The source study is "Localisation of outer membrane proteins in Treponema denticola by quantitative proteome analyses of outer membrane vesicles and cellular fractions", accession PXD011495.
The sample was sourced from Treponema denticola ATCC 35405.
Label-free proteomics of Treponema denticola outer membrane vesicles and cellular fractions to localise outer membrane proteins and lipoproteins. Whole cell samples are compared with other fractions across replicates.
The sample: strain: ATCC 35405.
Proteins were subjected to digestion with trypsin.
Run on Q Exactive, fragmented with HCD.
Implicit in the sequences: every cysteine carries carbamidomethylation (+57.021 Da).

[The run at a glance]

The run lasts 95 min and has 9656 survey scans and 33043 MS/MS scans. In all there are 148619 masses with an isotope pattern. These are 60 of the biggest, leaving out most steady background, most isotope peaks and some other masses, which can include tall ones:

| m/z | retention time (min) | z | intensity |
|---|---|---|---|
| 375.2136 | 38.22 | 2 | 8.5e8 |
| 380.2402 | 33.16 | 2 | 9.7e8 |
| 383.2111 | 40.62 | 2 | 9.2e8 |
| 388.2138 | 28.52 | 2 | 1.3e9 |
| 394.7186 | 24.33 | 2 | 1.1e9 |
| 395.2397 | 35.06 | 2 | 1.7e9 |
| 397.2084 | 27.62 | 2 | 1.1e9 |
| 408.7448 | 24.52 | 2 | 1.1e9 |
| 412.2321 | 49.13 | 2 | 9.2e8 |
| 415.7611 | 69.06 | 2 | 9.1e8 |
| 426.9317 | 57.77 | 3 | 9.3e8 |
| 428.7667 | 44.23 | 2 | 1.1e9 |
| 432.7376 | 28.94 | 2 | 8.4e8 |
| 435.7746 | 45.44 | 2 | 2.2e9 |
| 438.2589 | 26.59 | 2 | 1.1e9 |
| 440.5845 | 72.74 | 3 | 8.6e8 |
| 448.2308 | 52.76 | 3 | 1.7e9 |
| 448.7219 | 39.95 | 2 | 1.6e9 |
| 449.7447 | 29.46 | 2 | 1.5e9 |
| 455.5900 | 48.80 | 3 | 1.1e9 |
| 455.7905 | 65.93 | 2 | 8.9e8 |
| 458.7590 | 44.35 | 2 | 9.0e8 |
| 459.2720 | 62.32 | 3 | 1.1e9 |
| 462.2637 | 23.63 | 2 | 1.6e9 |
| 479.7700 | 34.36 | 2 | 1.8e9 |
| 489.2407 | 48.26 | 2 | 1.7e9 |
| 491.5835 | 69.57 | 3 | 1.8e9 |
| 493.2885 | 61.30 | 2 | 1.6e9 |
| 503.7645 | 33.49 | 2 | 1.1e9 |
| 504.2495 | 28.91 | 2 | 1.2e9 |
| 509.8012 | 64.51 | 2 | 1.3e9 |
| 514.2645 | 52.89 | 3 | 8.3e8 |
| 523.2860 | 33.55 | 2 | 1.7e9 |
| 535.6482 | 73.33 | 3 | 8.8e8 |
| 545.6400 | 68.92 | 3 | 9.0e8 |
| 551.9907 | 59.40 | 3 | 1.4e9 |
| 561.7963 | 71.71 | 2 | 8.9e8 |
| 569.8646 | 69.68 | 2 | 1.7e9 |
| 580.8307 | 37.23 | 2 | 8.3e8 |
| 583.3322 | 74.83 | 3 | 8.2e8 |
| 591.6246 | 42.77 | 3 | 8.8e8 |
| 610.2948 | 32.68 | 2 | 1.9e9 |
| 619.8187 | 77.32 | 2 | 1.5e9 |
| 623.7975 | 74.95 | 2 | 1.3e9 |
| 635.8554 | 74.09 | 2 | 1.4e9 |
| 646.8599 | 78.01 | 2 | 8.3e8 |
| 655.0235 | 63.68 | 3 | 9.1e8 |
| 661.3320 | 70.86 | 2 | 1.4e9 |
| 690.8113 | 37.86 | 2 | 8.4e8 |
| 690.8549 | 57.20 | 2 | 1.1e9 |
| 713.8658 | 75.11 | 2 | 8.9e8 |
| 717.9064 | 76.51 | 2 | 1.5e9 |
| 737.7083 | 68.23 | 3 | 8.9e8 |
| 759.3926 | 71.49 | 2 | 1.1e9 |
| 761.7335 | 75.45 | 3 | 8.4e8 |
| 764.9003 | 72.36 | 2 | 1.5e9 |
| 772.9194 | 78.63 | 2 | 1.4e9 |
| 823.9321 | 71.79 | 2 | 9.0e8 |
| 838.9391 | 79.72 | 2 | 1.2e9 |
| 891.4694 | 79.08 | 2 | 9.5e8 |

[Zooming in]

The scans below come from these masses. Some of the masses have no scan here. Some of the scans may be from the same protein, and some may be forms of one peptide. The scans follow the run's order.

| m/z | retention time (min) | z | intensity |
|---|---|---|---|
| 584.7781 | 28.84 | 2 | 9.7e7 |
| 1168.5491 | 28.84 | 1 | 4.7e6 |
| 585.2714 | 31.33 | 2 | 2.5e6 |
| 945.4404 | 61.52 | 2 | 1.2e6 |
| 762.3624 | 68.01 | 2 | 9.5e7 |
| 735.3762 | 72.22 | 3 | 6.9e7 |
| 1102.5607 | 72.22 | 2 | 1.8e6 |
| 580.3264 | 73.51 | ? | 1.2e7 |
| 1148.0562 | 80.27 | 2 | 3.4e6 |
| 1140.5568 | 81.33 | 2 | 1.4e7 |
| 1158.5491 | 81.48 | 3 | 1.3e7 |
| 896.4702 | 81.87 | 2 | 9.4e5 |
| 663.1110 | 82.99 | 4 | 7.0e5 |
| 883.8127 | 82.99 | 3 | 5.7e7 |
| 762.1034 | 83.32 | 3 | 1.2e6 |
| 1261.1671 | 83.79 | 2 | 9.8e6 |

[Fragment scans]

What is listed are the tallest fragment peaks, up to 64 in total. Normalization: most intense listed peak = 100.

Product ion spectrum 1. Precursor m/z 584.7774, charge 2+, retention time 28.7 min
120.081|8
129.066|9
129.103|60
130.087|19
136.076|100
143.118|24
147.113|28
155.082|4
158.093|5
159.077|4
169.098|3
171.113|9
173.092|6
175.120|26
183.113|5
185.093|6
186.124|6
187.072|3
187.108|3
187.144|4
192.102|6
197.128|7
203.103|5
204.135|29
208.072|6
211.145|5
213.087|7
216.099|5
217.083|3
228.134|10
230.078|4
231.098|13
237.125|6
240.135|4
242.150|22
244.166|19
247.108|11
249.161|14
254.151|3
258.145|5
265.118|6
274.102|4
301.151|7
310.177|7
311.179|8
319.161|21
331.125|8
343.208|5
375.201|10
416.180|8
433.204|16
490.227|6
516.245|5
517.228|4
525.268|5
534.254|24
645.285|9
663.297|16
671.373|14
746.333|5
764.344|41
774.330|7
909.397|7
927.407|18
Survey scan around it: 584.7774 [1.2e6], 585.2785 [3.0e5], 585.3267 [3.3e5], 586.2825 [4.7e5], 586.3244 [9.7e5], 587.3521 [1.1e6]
Peptide call: AGLYTETNDGK (0.99)
Interpreted peaks: 129.066 b2; 129.103 y1-18; 130.087 y1-17; 136.076 Y immonium; 143.118 internal-GL-28; 147.113 y1; 171.113 internal-GL; 186.124 y2-18; 187.108 y2-17; 203.103 internal-TE-28; 204.135 y2; 213.087 internal-TE-18; 216.099 internal-TN; 230.078 internal-ND; 231.098 internal-TE; 237.125 internal-YT-28; 242.150 b3; 247.108 internal-YT-18; 265.118 internal-YT; 301.151 y3-18; 319.161 y3; 331.125 internal-TND; 416.180 y4-17; 433.204 y4; 516.245 y5-18; 517.228 y5-17; 534.254 y5; 645.285 y6-18; 663.297 y6; 746.333 y7-18; 764.344 y7; 909.397 y8-18; 927.407 y8

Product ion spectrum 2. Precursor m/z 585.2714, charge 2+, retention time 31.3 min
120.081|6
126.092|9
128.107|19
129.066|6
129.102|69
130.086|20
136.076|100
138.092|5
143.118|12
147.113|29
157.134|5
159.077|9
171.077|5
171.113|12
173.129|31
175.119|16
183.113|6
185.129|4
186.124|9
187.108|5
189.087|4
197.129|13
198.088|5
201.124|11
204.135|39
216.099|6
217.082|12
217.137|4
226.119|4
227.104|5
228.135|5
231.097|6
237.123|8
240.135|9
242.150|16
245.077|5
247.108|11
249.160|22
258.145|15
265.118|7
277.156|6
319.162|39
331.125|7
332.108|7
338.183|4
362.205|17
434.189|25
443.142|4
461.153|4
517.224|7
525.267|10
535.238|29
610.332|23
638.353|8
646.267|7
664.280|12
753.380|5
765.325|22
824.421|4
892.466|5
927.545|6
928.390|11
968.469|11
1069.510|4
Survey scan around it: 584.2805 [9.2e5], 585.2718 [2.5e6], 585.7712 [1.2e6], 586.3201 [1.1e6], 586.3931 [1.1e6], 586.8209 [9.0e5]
Compared with scan 1, the neutral mass is about 0.99 Da heavier. Recurring here: that scan's b2, b3, y1, y2 and y3. Moved by the same mass: that scan's y4 to 434.189, y5 to 535.238, y6 to 664.280, y7 to 765.325, y8 to 928.390.
Peptide call: AGLYTETN[+0.9840]DGK (0.99)
Interpreted peaks: 129.066 b2; 129.102 y1-18; 130.086 y1-17; 136.076 Y immonium; 143.118 internal-GL-28; 147.113 y1; 171.113 internal-GL; 186.124 y2-18; 187.108 y2-17; 189.087 internal-TN[+0.9840]-28; 204.135 y2; 217.082 internal-TN[+0.9840]; 231.097 internal-TE; 237.123 internal-YT-28; 242.150 b3; 247.108 internal-YT-18; 249.160 internal-LY-28; 265.118 internal-YT; 277.156 internal-LY; 319.162 y3; 332.108 internal-TN[+0.9840]D; 434.189 y4; 461.153 internal-ETN[+0.9840]D; 517.224 y5-18; 535.238 y5; 646.267 y6-18; 664.280 y6; 765.325 y7; 928.390 y8

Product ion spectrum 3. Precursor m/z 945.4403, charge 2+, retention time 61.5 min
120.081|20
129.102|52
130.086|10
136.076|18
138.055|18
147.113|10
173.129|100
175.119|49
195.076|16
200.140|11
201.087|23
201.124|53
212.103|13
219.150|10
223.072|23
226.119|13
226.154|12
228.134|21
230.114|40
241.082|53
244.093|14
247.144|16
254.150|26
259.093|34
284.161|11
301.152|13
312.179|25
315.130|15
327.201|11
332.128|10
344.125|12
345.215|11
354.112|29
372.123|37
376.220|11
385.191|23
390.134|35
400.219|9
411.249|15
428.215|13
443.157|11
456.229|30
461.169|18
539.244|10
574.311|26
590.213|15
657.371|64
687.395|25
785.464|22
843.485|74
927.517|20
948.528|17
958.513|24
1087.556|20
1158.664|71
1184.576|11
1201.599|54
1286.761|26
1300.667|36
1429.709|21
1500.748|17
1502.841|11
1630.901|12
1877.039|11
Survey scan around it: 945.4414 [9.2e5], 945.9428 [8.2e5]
Peptide call: [+42.0106]-ESMAEVNEDGVIYVHR (0.90)
Interpreted peaks: 136.076 Y immonium; 175.119 y1; 241.082 b2-18; 259.093 b2; 312.179 y2; 332.128 internal-MAE; 372.123 b3-18; 390.134 b3; 411.249 y3; 443.157 b4-18; 461.169 b4; 574.311 y4; 590.213 b5; 687.395 y5; 843.485 y7; 958.513 y8; 1087.556 y9; 1184.576 y10-17; 1201.599 y10; 1300.667 y11; 1429.709 y12; 1500.748 y13

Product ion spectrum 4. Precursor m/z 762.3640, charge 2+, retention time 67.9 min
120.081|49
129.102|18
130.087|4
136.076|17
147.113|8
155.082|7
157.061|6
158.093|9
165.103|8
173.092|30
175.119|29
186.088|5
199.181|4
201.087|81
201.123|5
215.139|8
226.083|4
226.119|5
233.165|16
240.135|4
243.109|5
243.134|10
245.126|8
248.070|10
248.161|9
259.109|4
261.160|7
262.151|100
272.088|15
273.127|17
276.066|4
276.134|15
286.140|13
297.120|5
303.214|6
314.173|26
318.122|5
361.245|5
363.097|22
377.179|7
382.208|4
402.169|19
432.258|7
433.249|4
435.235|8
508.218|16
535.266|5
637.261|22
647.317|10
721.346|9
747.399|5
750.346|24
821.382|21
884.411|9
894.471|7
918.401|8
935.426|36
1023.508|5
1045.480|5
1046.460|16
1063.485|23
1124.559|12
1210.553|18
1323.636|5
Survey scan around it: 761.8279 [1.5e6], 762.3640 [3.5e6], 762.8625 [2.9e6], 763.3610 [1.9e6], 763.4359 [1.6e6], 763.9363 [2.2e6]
Peptide call: AELFQNAIEMDSR (0.99)
Interpreted peaks: 120.081 F immonium; 158.093 y1-17; 173.092 a2; 175.119 y1; 186.088 internal-NA; 201.087 b2; 215.139 internal-EL-28; 233.165 internal-LF-28; 243.109 internal-QN; 243.134 internal-EL; 245.126 y2-17; 261.160 internal-LF; 262.151 y2; 276.134 internal-FQ; 314.173 b3; 377.179 y3; 508.218 y4; 637.261 y5; 750.346 y6; 821.382 y7; 918.401 y8-17; 935.426 y8; 1045.480 y9-18; 1046.460 y9-17; 1063.485 y9; 1210.553 y10; 1323.636 y11
Further peaks fit a co-eluting peptide: GDLITEFSLDEKR, charge 2, m/z 761.89; its peaks: 286.140 b3; 303.214 y2; 432.258 y3; 747.399 y6; 894.471 y7; 1023.508 y8; 1124.559 y9

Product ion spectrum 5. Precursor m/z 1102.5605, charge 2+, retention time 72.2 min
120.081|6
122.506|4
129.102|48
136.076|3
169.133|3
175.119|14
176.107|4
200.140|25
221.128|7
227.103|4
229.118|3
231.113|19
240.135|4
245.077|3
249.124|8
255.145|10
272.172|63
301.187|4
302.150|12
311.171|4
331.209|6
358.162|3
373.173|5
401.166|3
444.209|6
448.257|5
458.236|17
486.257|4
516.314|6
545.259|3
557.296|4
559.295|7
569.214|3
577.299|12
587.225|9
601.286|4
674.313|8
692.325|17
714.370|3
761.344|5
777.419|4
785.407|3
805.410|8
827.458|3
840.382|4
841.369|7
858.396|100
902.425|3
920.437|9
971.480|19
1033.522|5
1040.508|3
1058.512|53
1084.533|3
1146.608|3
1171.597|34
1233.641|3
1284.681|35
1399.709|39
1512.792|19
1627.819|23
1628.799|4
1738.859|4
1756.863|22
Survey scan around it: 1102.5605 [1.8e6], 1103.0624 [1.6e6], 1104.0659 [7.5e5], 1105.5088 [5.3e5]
Peptide call: FTAKEDIDLLSIPSSEGEPR (0.99)
Interpreted peaks: 120.081 F immonium; 175.119 y1; 200.140 internal-AK; 221.128 a2; 227.103 internal-EP; 229.118 internal-DI; 231.113 b2-18; 245.077 internal-ED; 249.124 b2; 255.145 y2-17; 272.172 y2; 301.187 internal-TAK; 302.150 b3-18; 358.162 internal-EDI; 373.173 internal-KED; 401.166 internal-PSSE; 444.209 internal-AKED; 448.257 b4; 458.236 y4; 486.257 internal-KEDI; 577.299 b5; 674.313 y6; 692.325 b6; 761.344 y7; 777.419 a7; 805.410 b7; 840.382 y8-18; 841.369 y8-17; 858.396 y8; 902.425 b8-18; 920.437 b8; 971.480 y9; 1033.522 b9; 1040.508 y10-18; 1058.512 y10; 1146.608 b10; 1171.597 y11; 1233.641 b11; 1284.681 y12; 1399.709 y13; 1512.792 y14; 1627.819 y15; 1738.859 y16-18; 1756.863 y16

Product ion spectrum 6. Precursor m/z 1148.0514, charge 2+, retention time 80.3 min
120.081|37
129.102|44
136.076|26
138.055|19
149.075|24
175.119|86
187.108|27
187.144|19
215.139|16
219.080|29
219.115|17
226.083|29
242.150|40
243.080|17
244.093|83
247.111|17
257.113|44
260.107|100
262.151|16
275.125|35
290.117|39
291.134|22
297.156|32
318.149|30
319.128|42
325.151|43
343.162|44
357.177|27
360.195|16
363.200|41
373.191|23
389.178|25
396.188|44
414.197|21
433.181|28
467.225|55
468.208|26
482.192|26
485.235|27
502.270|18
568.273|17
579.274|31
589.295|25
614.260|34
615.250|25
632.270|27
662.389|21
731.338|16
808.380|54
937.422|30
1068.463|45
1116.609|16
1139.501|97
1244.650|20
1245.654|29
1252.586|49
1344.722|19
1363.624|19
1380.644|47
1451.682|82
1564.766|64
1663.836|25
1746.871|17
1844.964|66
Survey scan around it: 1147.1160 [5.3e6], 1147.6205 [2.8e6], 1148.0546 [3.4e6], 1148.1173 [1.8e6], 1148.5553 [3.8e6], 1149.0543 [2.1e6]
Peptide call: ENVAAM[+15.9949]VLAQIAMETQSETSR (0.99)
Interpreted peaks: 175.119 y1; 219.080 internal-AM[+15.9949]; 219.115 internal-M[+15.9949]V-28; 226.083 b2-18; 242.150 internal-QI; 244.093 b2; 247.111 internal-M[+15.9949]V; 262.151 y2; 290.117 internal-AAM[+15.9949]; 318.149 internal-AM[+15.9949]V; 325.151 b3-18; 343.162 b3; 360.195 internal-M[+15.9949]VL; 363.200 y3; 396.188 b4-18; 414.197 b4; 467.225 b5-18; 468.208 b5-17; 485.235 b5; 568.273 b6-64; 579.274 y5; 614.260 b6-18; 615.250 b6-17; 632.270 b6; 731.338 b7; 808.380 y7; 937.422 y8; 1068.463 y9; 1139.501 y10; 1252.586 y11; 1363.624 y12-17; 1380.644 y12; 1451.682 y13; 1564.766 y14; 1663.836 y15; 1746.871 y16-64

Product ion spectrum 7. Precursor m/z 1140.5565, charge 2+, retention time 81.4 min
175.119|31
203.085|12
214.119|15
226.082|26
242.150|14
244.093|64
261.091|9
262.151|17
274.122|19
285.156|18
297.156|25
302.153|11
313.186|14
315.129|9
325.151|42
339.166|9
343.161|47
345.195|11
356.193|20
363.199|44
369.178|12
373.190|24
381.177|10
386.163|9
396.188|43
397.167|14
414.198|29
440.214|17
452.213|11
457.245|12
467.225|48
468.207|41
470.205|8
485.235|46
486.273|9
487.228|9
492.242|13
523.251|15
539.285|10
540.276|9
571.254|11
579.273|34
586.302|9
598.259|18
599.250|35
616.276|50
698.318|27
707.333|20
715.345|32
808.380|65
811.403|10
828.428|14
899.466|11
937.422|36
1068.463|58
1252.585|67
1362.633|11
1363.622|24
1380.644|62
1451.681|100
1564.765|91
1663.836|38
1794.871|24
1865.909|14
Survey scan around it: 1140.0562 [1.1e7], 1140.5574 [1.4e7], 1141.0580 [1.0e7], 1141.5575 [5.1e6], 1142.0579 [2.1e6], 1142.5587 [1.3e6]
Peptide call: ENVAAMVLAQIAMETQSETSR via the M+1 peak (0.99)
Interpreted peaks: 175.119 y1; 203.085 internal-AM; 214.119 internal-NV; 226.082 b2-18; 242.150 internal-QI; 244.093 b2; 261.091 internal-ME; 262.151 y2; 274.122 internal-AAM; 285.156 internal-NVA; 302.153 internal-AMV; 313.186 internal-LAQ; 325.151 b3-18; 343.161 b3; 356.193 internal-NVAA; 363.199 y3; 373.190 internal-VAAM; 396.188 b4-18; 397.167 b4-17; 414.198 b4; 467.225 b5-18; 468.207 b5-17; 485.235 b5; 492.242 y4; 579.273 y5; 598.259 b6-18; 599.250 b6-17; 616.276 b6; 698.318 b7-17; 707.333 y6; 715.345 b7; 808.380 y7; 811.403 b8-17; 828.428 b8; 899.466 b9; 937.422 y8; 1068.463 y9; 1252.585 y11; 1362.633 y12-18; 1363.622 y12-17; 1380.644 y12; 1451.681 y13; 1564.765 y14; 1663.836 y15; 1794.871 y16; 1865.909 y17

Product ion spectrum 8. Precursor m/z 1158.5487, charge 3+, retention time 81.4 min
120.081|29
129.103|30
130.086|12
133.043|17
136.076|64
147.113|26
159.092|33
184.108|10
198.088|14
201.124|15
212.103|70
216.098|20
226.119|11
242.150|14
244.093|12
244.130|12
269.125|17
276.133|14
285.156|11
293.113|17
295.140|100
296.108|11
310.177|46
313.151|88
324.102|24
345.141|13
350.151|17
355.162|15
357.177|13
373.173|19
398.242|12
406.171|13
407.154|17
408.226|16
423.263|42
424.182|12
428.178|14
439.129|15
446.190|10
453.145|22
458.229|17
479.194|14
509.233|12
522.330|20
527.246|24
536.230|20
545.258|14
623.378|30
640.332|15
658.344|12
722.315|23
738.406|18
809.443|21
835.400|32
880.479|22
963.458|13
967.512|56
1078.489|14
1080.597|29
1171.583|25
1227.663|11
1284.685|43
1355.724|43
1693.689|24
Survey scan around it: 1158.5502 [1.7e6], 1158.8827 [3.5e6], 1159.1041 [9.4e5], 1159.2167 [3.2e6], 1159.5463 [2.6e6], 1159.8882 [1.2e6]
Peptide call: DKEYWIQDYCYEPNTIAGFISAADTVLYK (0.99)
Interpreted peaks: 120.081 F immonium; 129.103 y1-18; 130.086 y1-17; 133.043 C(cam) immonium; 136.076 Y immonium; 147.113 y1; 159.092 W immonium; 184.108 internal-PN-28; 198.088 internal-NT-18; 201.124 internal-IS; 212.103 internal-PN; 216.098 internal-NT; 226.119 b2-18; 242.150 internal-IQ; 244.093 internal-QD; 244.130 b2; 276.133 internal-AGF; 293.113 internal-EY; 295.140 internal-PNT-18; 296.108 internal-YC-28; 310.177 y2; 313.151 internal-PNT; 324.102 internal-YC; 345.141 internal-SAAD; 350.151 internal-YW; 355.162 b3-18; 357.177 internal-IQD; 373.173 b3; 407.154 internal-QDY; 423.263 y3; 439.129 internal-DYC; 453.145 internal-CYE; 479.194 internal-EYW; 522.330 y4; 623.378 y5; 722.315 b5; 738.406 y6; 809.443 y7; 835.400 b6; 880.479 y8; 963.458 b7; 967.512 y9; 1078.489 b8; 1080.597 y10; 1227.663 y11; 1284.685 y12; 1355.724 y13; 1693.689 b12

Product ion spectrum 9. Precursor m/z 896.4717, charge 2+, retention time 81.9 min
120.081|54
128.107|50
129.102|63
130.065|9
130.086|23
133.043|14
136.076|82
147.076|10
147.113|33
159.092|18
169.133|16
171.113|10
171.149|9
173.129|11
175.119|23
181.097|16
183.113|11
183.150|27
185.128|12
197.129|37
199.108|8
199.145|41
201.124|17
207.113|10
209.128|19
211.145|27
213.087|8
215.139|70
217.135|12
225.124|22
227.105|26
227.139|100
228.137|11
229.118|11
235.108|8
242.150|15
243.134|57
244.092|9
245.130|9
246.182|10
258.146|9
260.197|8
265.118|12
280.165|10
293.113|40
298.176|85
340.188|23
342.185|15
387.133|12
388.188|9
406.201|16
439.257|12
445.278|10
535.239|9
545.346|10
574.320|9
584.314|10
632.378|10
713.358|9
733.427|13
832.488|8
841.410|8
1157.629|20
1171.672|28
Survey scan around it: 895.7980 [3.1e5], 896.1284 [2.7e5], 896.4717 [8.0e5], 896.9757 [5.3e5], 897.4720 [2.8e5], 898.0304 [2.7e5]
Peptide call: [+42.0106]-IAAYCPELVTSWIVK (0.85) or other (0.15)
Interpreted peaks: 128.107 a1; 129.102 y1-18; 130.086 y1-17; 133.043 C(cam) immonium; 136.076 Y immonium; 147.113 y1; 159.092 W immonium; 199.145 a2; 209.128 b2-18; 227.139 b2; 246.182 y2; 280.165 b3-18; 298.176 b3; 340.188 internal-PEL; 387.133 internal-CPE; 439.257 internal-PELV; 545.346 y4; 632.378 y5; 733.427 y6; 832.488 y7; 1171.672 y10

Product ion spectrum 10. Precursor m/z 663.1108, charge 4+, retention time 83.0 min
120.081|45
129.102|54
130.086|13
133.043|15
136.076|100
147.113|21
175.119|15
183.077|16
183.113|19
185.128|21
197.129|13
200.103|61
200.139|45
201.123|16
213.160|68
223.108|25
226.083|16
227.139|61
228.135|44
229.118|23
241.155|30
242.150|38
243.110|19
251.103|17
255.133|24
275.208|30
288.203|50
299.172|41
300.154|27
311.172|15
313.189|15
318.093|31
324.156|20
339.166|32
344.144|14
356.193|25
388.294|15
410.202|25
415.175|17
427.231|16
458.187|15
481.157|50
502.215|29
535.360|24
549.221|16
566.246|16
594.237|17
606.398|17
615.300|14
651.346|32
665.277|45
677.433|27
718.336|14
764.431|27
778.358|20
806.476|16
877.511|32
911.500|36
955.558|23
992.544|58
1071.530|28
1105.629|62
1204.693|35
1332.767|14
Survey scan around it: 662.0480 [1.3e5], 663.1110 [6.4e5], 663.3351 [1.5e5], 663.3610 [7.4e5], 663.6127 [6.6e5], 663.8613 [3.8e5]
Peptide call: YSDDIAILQNLAQVLDAEAAFLKK (0.99)
Interpreted peaks: 120.081 F immonium; 129.102 y1-18; 130.086 y1-17; 136.076 Y immonium; 147.113 y1; 223.108 a2; 251.103 b2; 275.208 y2; 299.172 internal-NLA; 300.154 internal-DIA; 313.189 internal-LAQ; 318.093 internal-SDD; 344.144 internal-DDI; 356.193 internal-LQN; 388.294 y3; 427.231 internal-QNLA; 481.157 b4; 535.360 y4; 566.246 a5; 594.237 b5; 606.398 y5; 665.277 b6; 677.433 y6; 778.358 b7; 806.476 y7; 877.511 y8; 992.544 y9; 1105.629 y10; 1204.693 y11; 1332.767 y12

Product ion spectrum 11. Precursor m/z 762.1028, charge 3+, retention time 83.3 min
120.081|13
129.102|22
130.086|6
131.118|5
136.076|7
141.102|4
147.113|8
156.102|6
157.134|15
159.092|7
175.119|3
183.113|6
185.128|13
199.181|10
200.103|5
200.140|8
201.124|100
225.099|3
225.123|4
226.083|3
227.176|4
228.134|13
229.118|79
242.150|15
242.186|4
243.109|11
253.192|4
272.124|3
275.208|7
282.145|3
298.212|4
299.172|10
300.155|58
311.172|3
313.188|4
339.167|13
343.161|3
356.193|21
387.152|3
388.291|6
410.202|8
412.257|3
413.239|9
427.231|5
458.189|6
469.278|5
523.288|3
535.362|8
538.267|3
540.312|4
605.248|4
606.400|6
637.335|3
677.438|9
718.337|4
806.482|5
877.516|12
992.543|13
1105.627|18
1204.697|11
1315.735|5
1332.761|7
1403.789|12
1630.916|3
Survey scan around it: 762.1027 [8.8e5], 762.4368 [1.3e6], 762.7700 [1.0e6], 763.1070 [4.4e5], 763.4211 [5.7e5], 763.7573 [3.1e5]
Relative to scan 10, this peptide measures about 365.13 Da lighter. Recurring here: that scan's y5, y6, y7, y8, y9, y10, y11 and y12. Shifted by that mass: that scan's b6 to 300.155 (b3 here), b7 to 413.239 (b4 here).
Peptide call: DIAILQNLAQVLDAEAAFLKK (0.99)
Interpreted peaks: 120.081 F immonium; 129.102 y1-18; 130.086 y1-17; 147.113 y1; 157.134 internal-IA-28; 185.128 internal-IA; 199.181 internal-IL-28; 200.103 internal-AQ; 200.140 internal-NL-28; 201.124 a2; 227.176 internal-IL; 228.134 internal-NL; 229.118 b2; 242.150 internal-LQ; 242.186 internal-LK; 243.109 internal-QN; 272.124 internal-AEA; 275.208 y2; 282.145 b3-18; 298.212 internal-IAI; 299.172 internal-NLA; 300.155 b3; 313.188 internal-LAQ; 343.161 internal-AEAA; 356.193 internal-LQN; 387.152 internal-DAEA; 388.291 y3; 412.257 internal-LAQV; 413.239 b4; 427.231 internal-QNLA; 469.278 internal-ILQN; 535.362 y4; 606.400 y5; 677.438 y6; 806.482 y7; 877.516 y8; 992.543 y9; 1105.627 y10; 1204.697 y11; 1315.735 y12-17; 1332.761 y12; 1403.789 y13; 1630.916 y15

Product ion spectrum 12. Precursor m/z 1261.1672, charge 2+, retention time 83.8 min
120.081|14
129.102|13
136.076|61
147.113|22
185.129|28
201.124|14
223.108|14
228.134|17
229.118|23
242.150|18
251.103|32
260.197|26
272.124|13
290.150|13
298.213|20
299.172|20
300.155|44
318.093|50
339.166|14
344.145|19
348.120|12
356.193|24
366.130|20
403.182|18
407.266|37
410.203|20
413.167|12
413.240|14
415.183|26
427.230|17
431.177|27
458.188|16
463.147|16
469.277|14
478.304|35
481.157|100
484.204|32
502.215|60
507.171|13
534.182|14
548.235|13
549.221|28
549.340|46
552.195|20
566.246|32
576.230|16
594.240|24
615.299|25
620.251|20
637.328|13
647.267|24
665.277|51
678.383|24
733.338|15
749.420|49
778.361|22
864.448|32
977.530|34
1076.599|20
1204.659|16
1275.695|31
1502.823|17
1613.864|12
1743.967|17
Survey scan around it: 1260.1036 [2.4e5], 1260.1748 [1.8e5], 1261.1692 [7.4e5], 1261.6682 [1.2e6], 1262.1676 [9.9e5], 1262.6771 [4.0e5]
Compared with scan 10, this peptide measures about 128.09 Da lighter. Recurring here: that scan's b2, b4, b5, b6, b7 and y1. Moved by the same mass: that scan's y3 to 260.197 (y2 here), y4 to 407.266 (y3 here), y5 to 478.304 (y4 here), y6 to 549.340 (y5 here), y7 to 678.383 (y6 here).
Peptide call: YSDDIAILQNLAQVLDAEAAFLK (0.99)
Interpreted peaks: 120.081 F immonium; 129.102 y1-18; 136.076 Y immonium; 147.113 y1; 185.129 internal-IA; 201.124 internal-DI-28; 223.108 a2; 228.134 internal-NL; 229.118 internal-DI; 242.150 internal-LQ; 251.103 b2; 260.197 y2; 272.124 internal-AEA; 290.150 internal-AAF; 298.213 internal-IAI; 299.172 internal-NLA; 300.155 internal-DIA; 318.093 internal-SDD; 344.145 internal-DDI; 348.120 b3-18; 356.193 internal-LQN; 366.130 b3; 407.266 y3; 413.240 internal-DIAI; 415.183 internal-DDIA; 427.230 internal-QNLA; 431.177 internal-SDDI; 463.147 b4-18; 469.277 internal-ILQN; 478.304 y4; 481.157 b4; 549.340 y5; 566.246 a5; 576.230 b5-18; 594.240 b5; 647.267 b6-18; 665.277 b6; 678.383 y6; 749.420 y7; 778.361 b7; 864.448 y8; 977.530 y9; 1076.599 y10; 1204.659 y11; 1275.695 y12; 1502.823 y14; 1613.864 y15-17; 1743.967 y16

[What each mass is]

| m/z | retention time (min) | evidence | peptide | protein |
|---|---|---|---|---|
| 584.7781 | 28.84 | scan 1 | AGLYTETNDGK | Lipoprotein (Q73JM7) |
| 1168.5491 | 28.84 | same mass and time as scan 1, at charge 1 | AGLYTETNDGK | Lipoprotein (Q73JM7) |
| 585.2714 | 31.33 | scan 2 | AGLYTETN[+0.9840]DGK | Lipoprotein (Q73JM7) |
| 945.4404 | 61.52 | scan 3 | [+42.0106]-ESMAEVNEDGVIYVHR | Lipoprotein (Q73JM7) |
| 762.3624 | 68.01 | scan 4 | AELFQNAIEMDSR | Lipoprotein (Q73JM7) |
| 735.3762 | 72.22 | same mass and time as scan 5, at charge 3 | FTAKEDIDLLSIPSSEGEPR | Lipoprotein (Q73JM7) |
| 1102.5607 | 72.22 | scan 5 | FTAKEDIDLLSIPSSEGEPR | Lipoprotein (Q73JM7) |
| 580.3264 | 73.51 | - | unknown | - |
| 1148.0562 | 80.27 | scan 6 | ENVAAM[+15.9949]VLAQIAMETQSETSR | Lipoprotein (Q73JM7) |
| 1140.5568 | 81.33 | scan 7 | ENVAAMVLAQIAMETQSETSR via the M+1 peak | Lipoprotein (Q73JM7) |
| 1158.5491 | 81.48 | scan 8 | DKEYWIQDYCYEPNTIAGFISAADTVLYK | Lipoprotein (Q73JM7) |
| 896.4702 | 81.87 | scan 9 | [+42.0106]-IAAYCPELVTSWIVK | Lipoprotein (Q73JM7) |
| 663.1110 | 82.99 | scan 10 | YSDDIAILQNLAQVLDAEAAFLKK | Lipoprotein (Q73JM7) |
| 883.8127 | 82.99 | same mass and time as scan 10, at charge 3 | YSDDIAILQNLAQVLDAEAAFLKK | Lipoprotein (Q73JM7) |
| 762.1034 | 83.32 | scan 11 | DIAILQNLAQVLDAEAAFLKK | Lipoprotein (Q73JM7) |
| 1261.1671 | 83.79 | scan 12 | YSDDIAILQNLAQVLDAEAAFLK | Lipoprotein (Q73JM7) |

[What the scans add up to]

- Scans 1, 2, 3, 4, 5, 6, 7, 8, 9, 10, 11 and 12: 10 peptides of Lipoprotein (TDE_2390, Q73JM7). These scans cover residues 50-76, 115-143, 178-192, 206-263 and 273-292 of its 347 residues.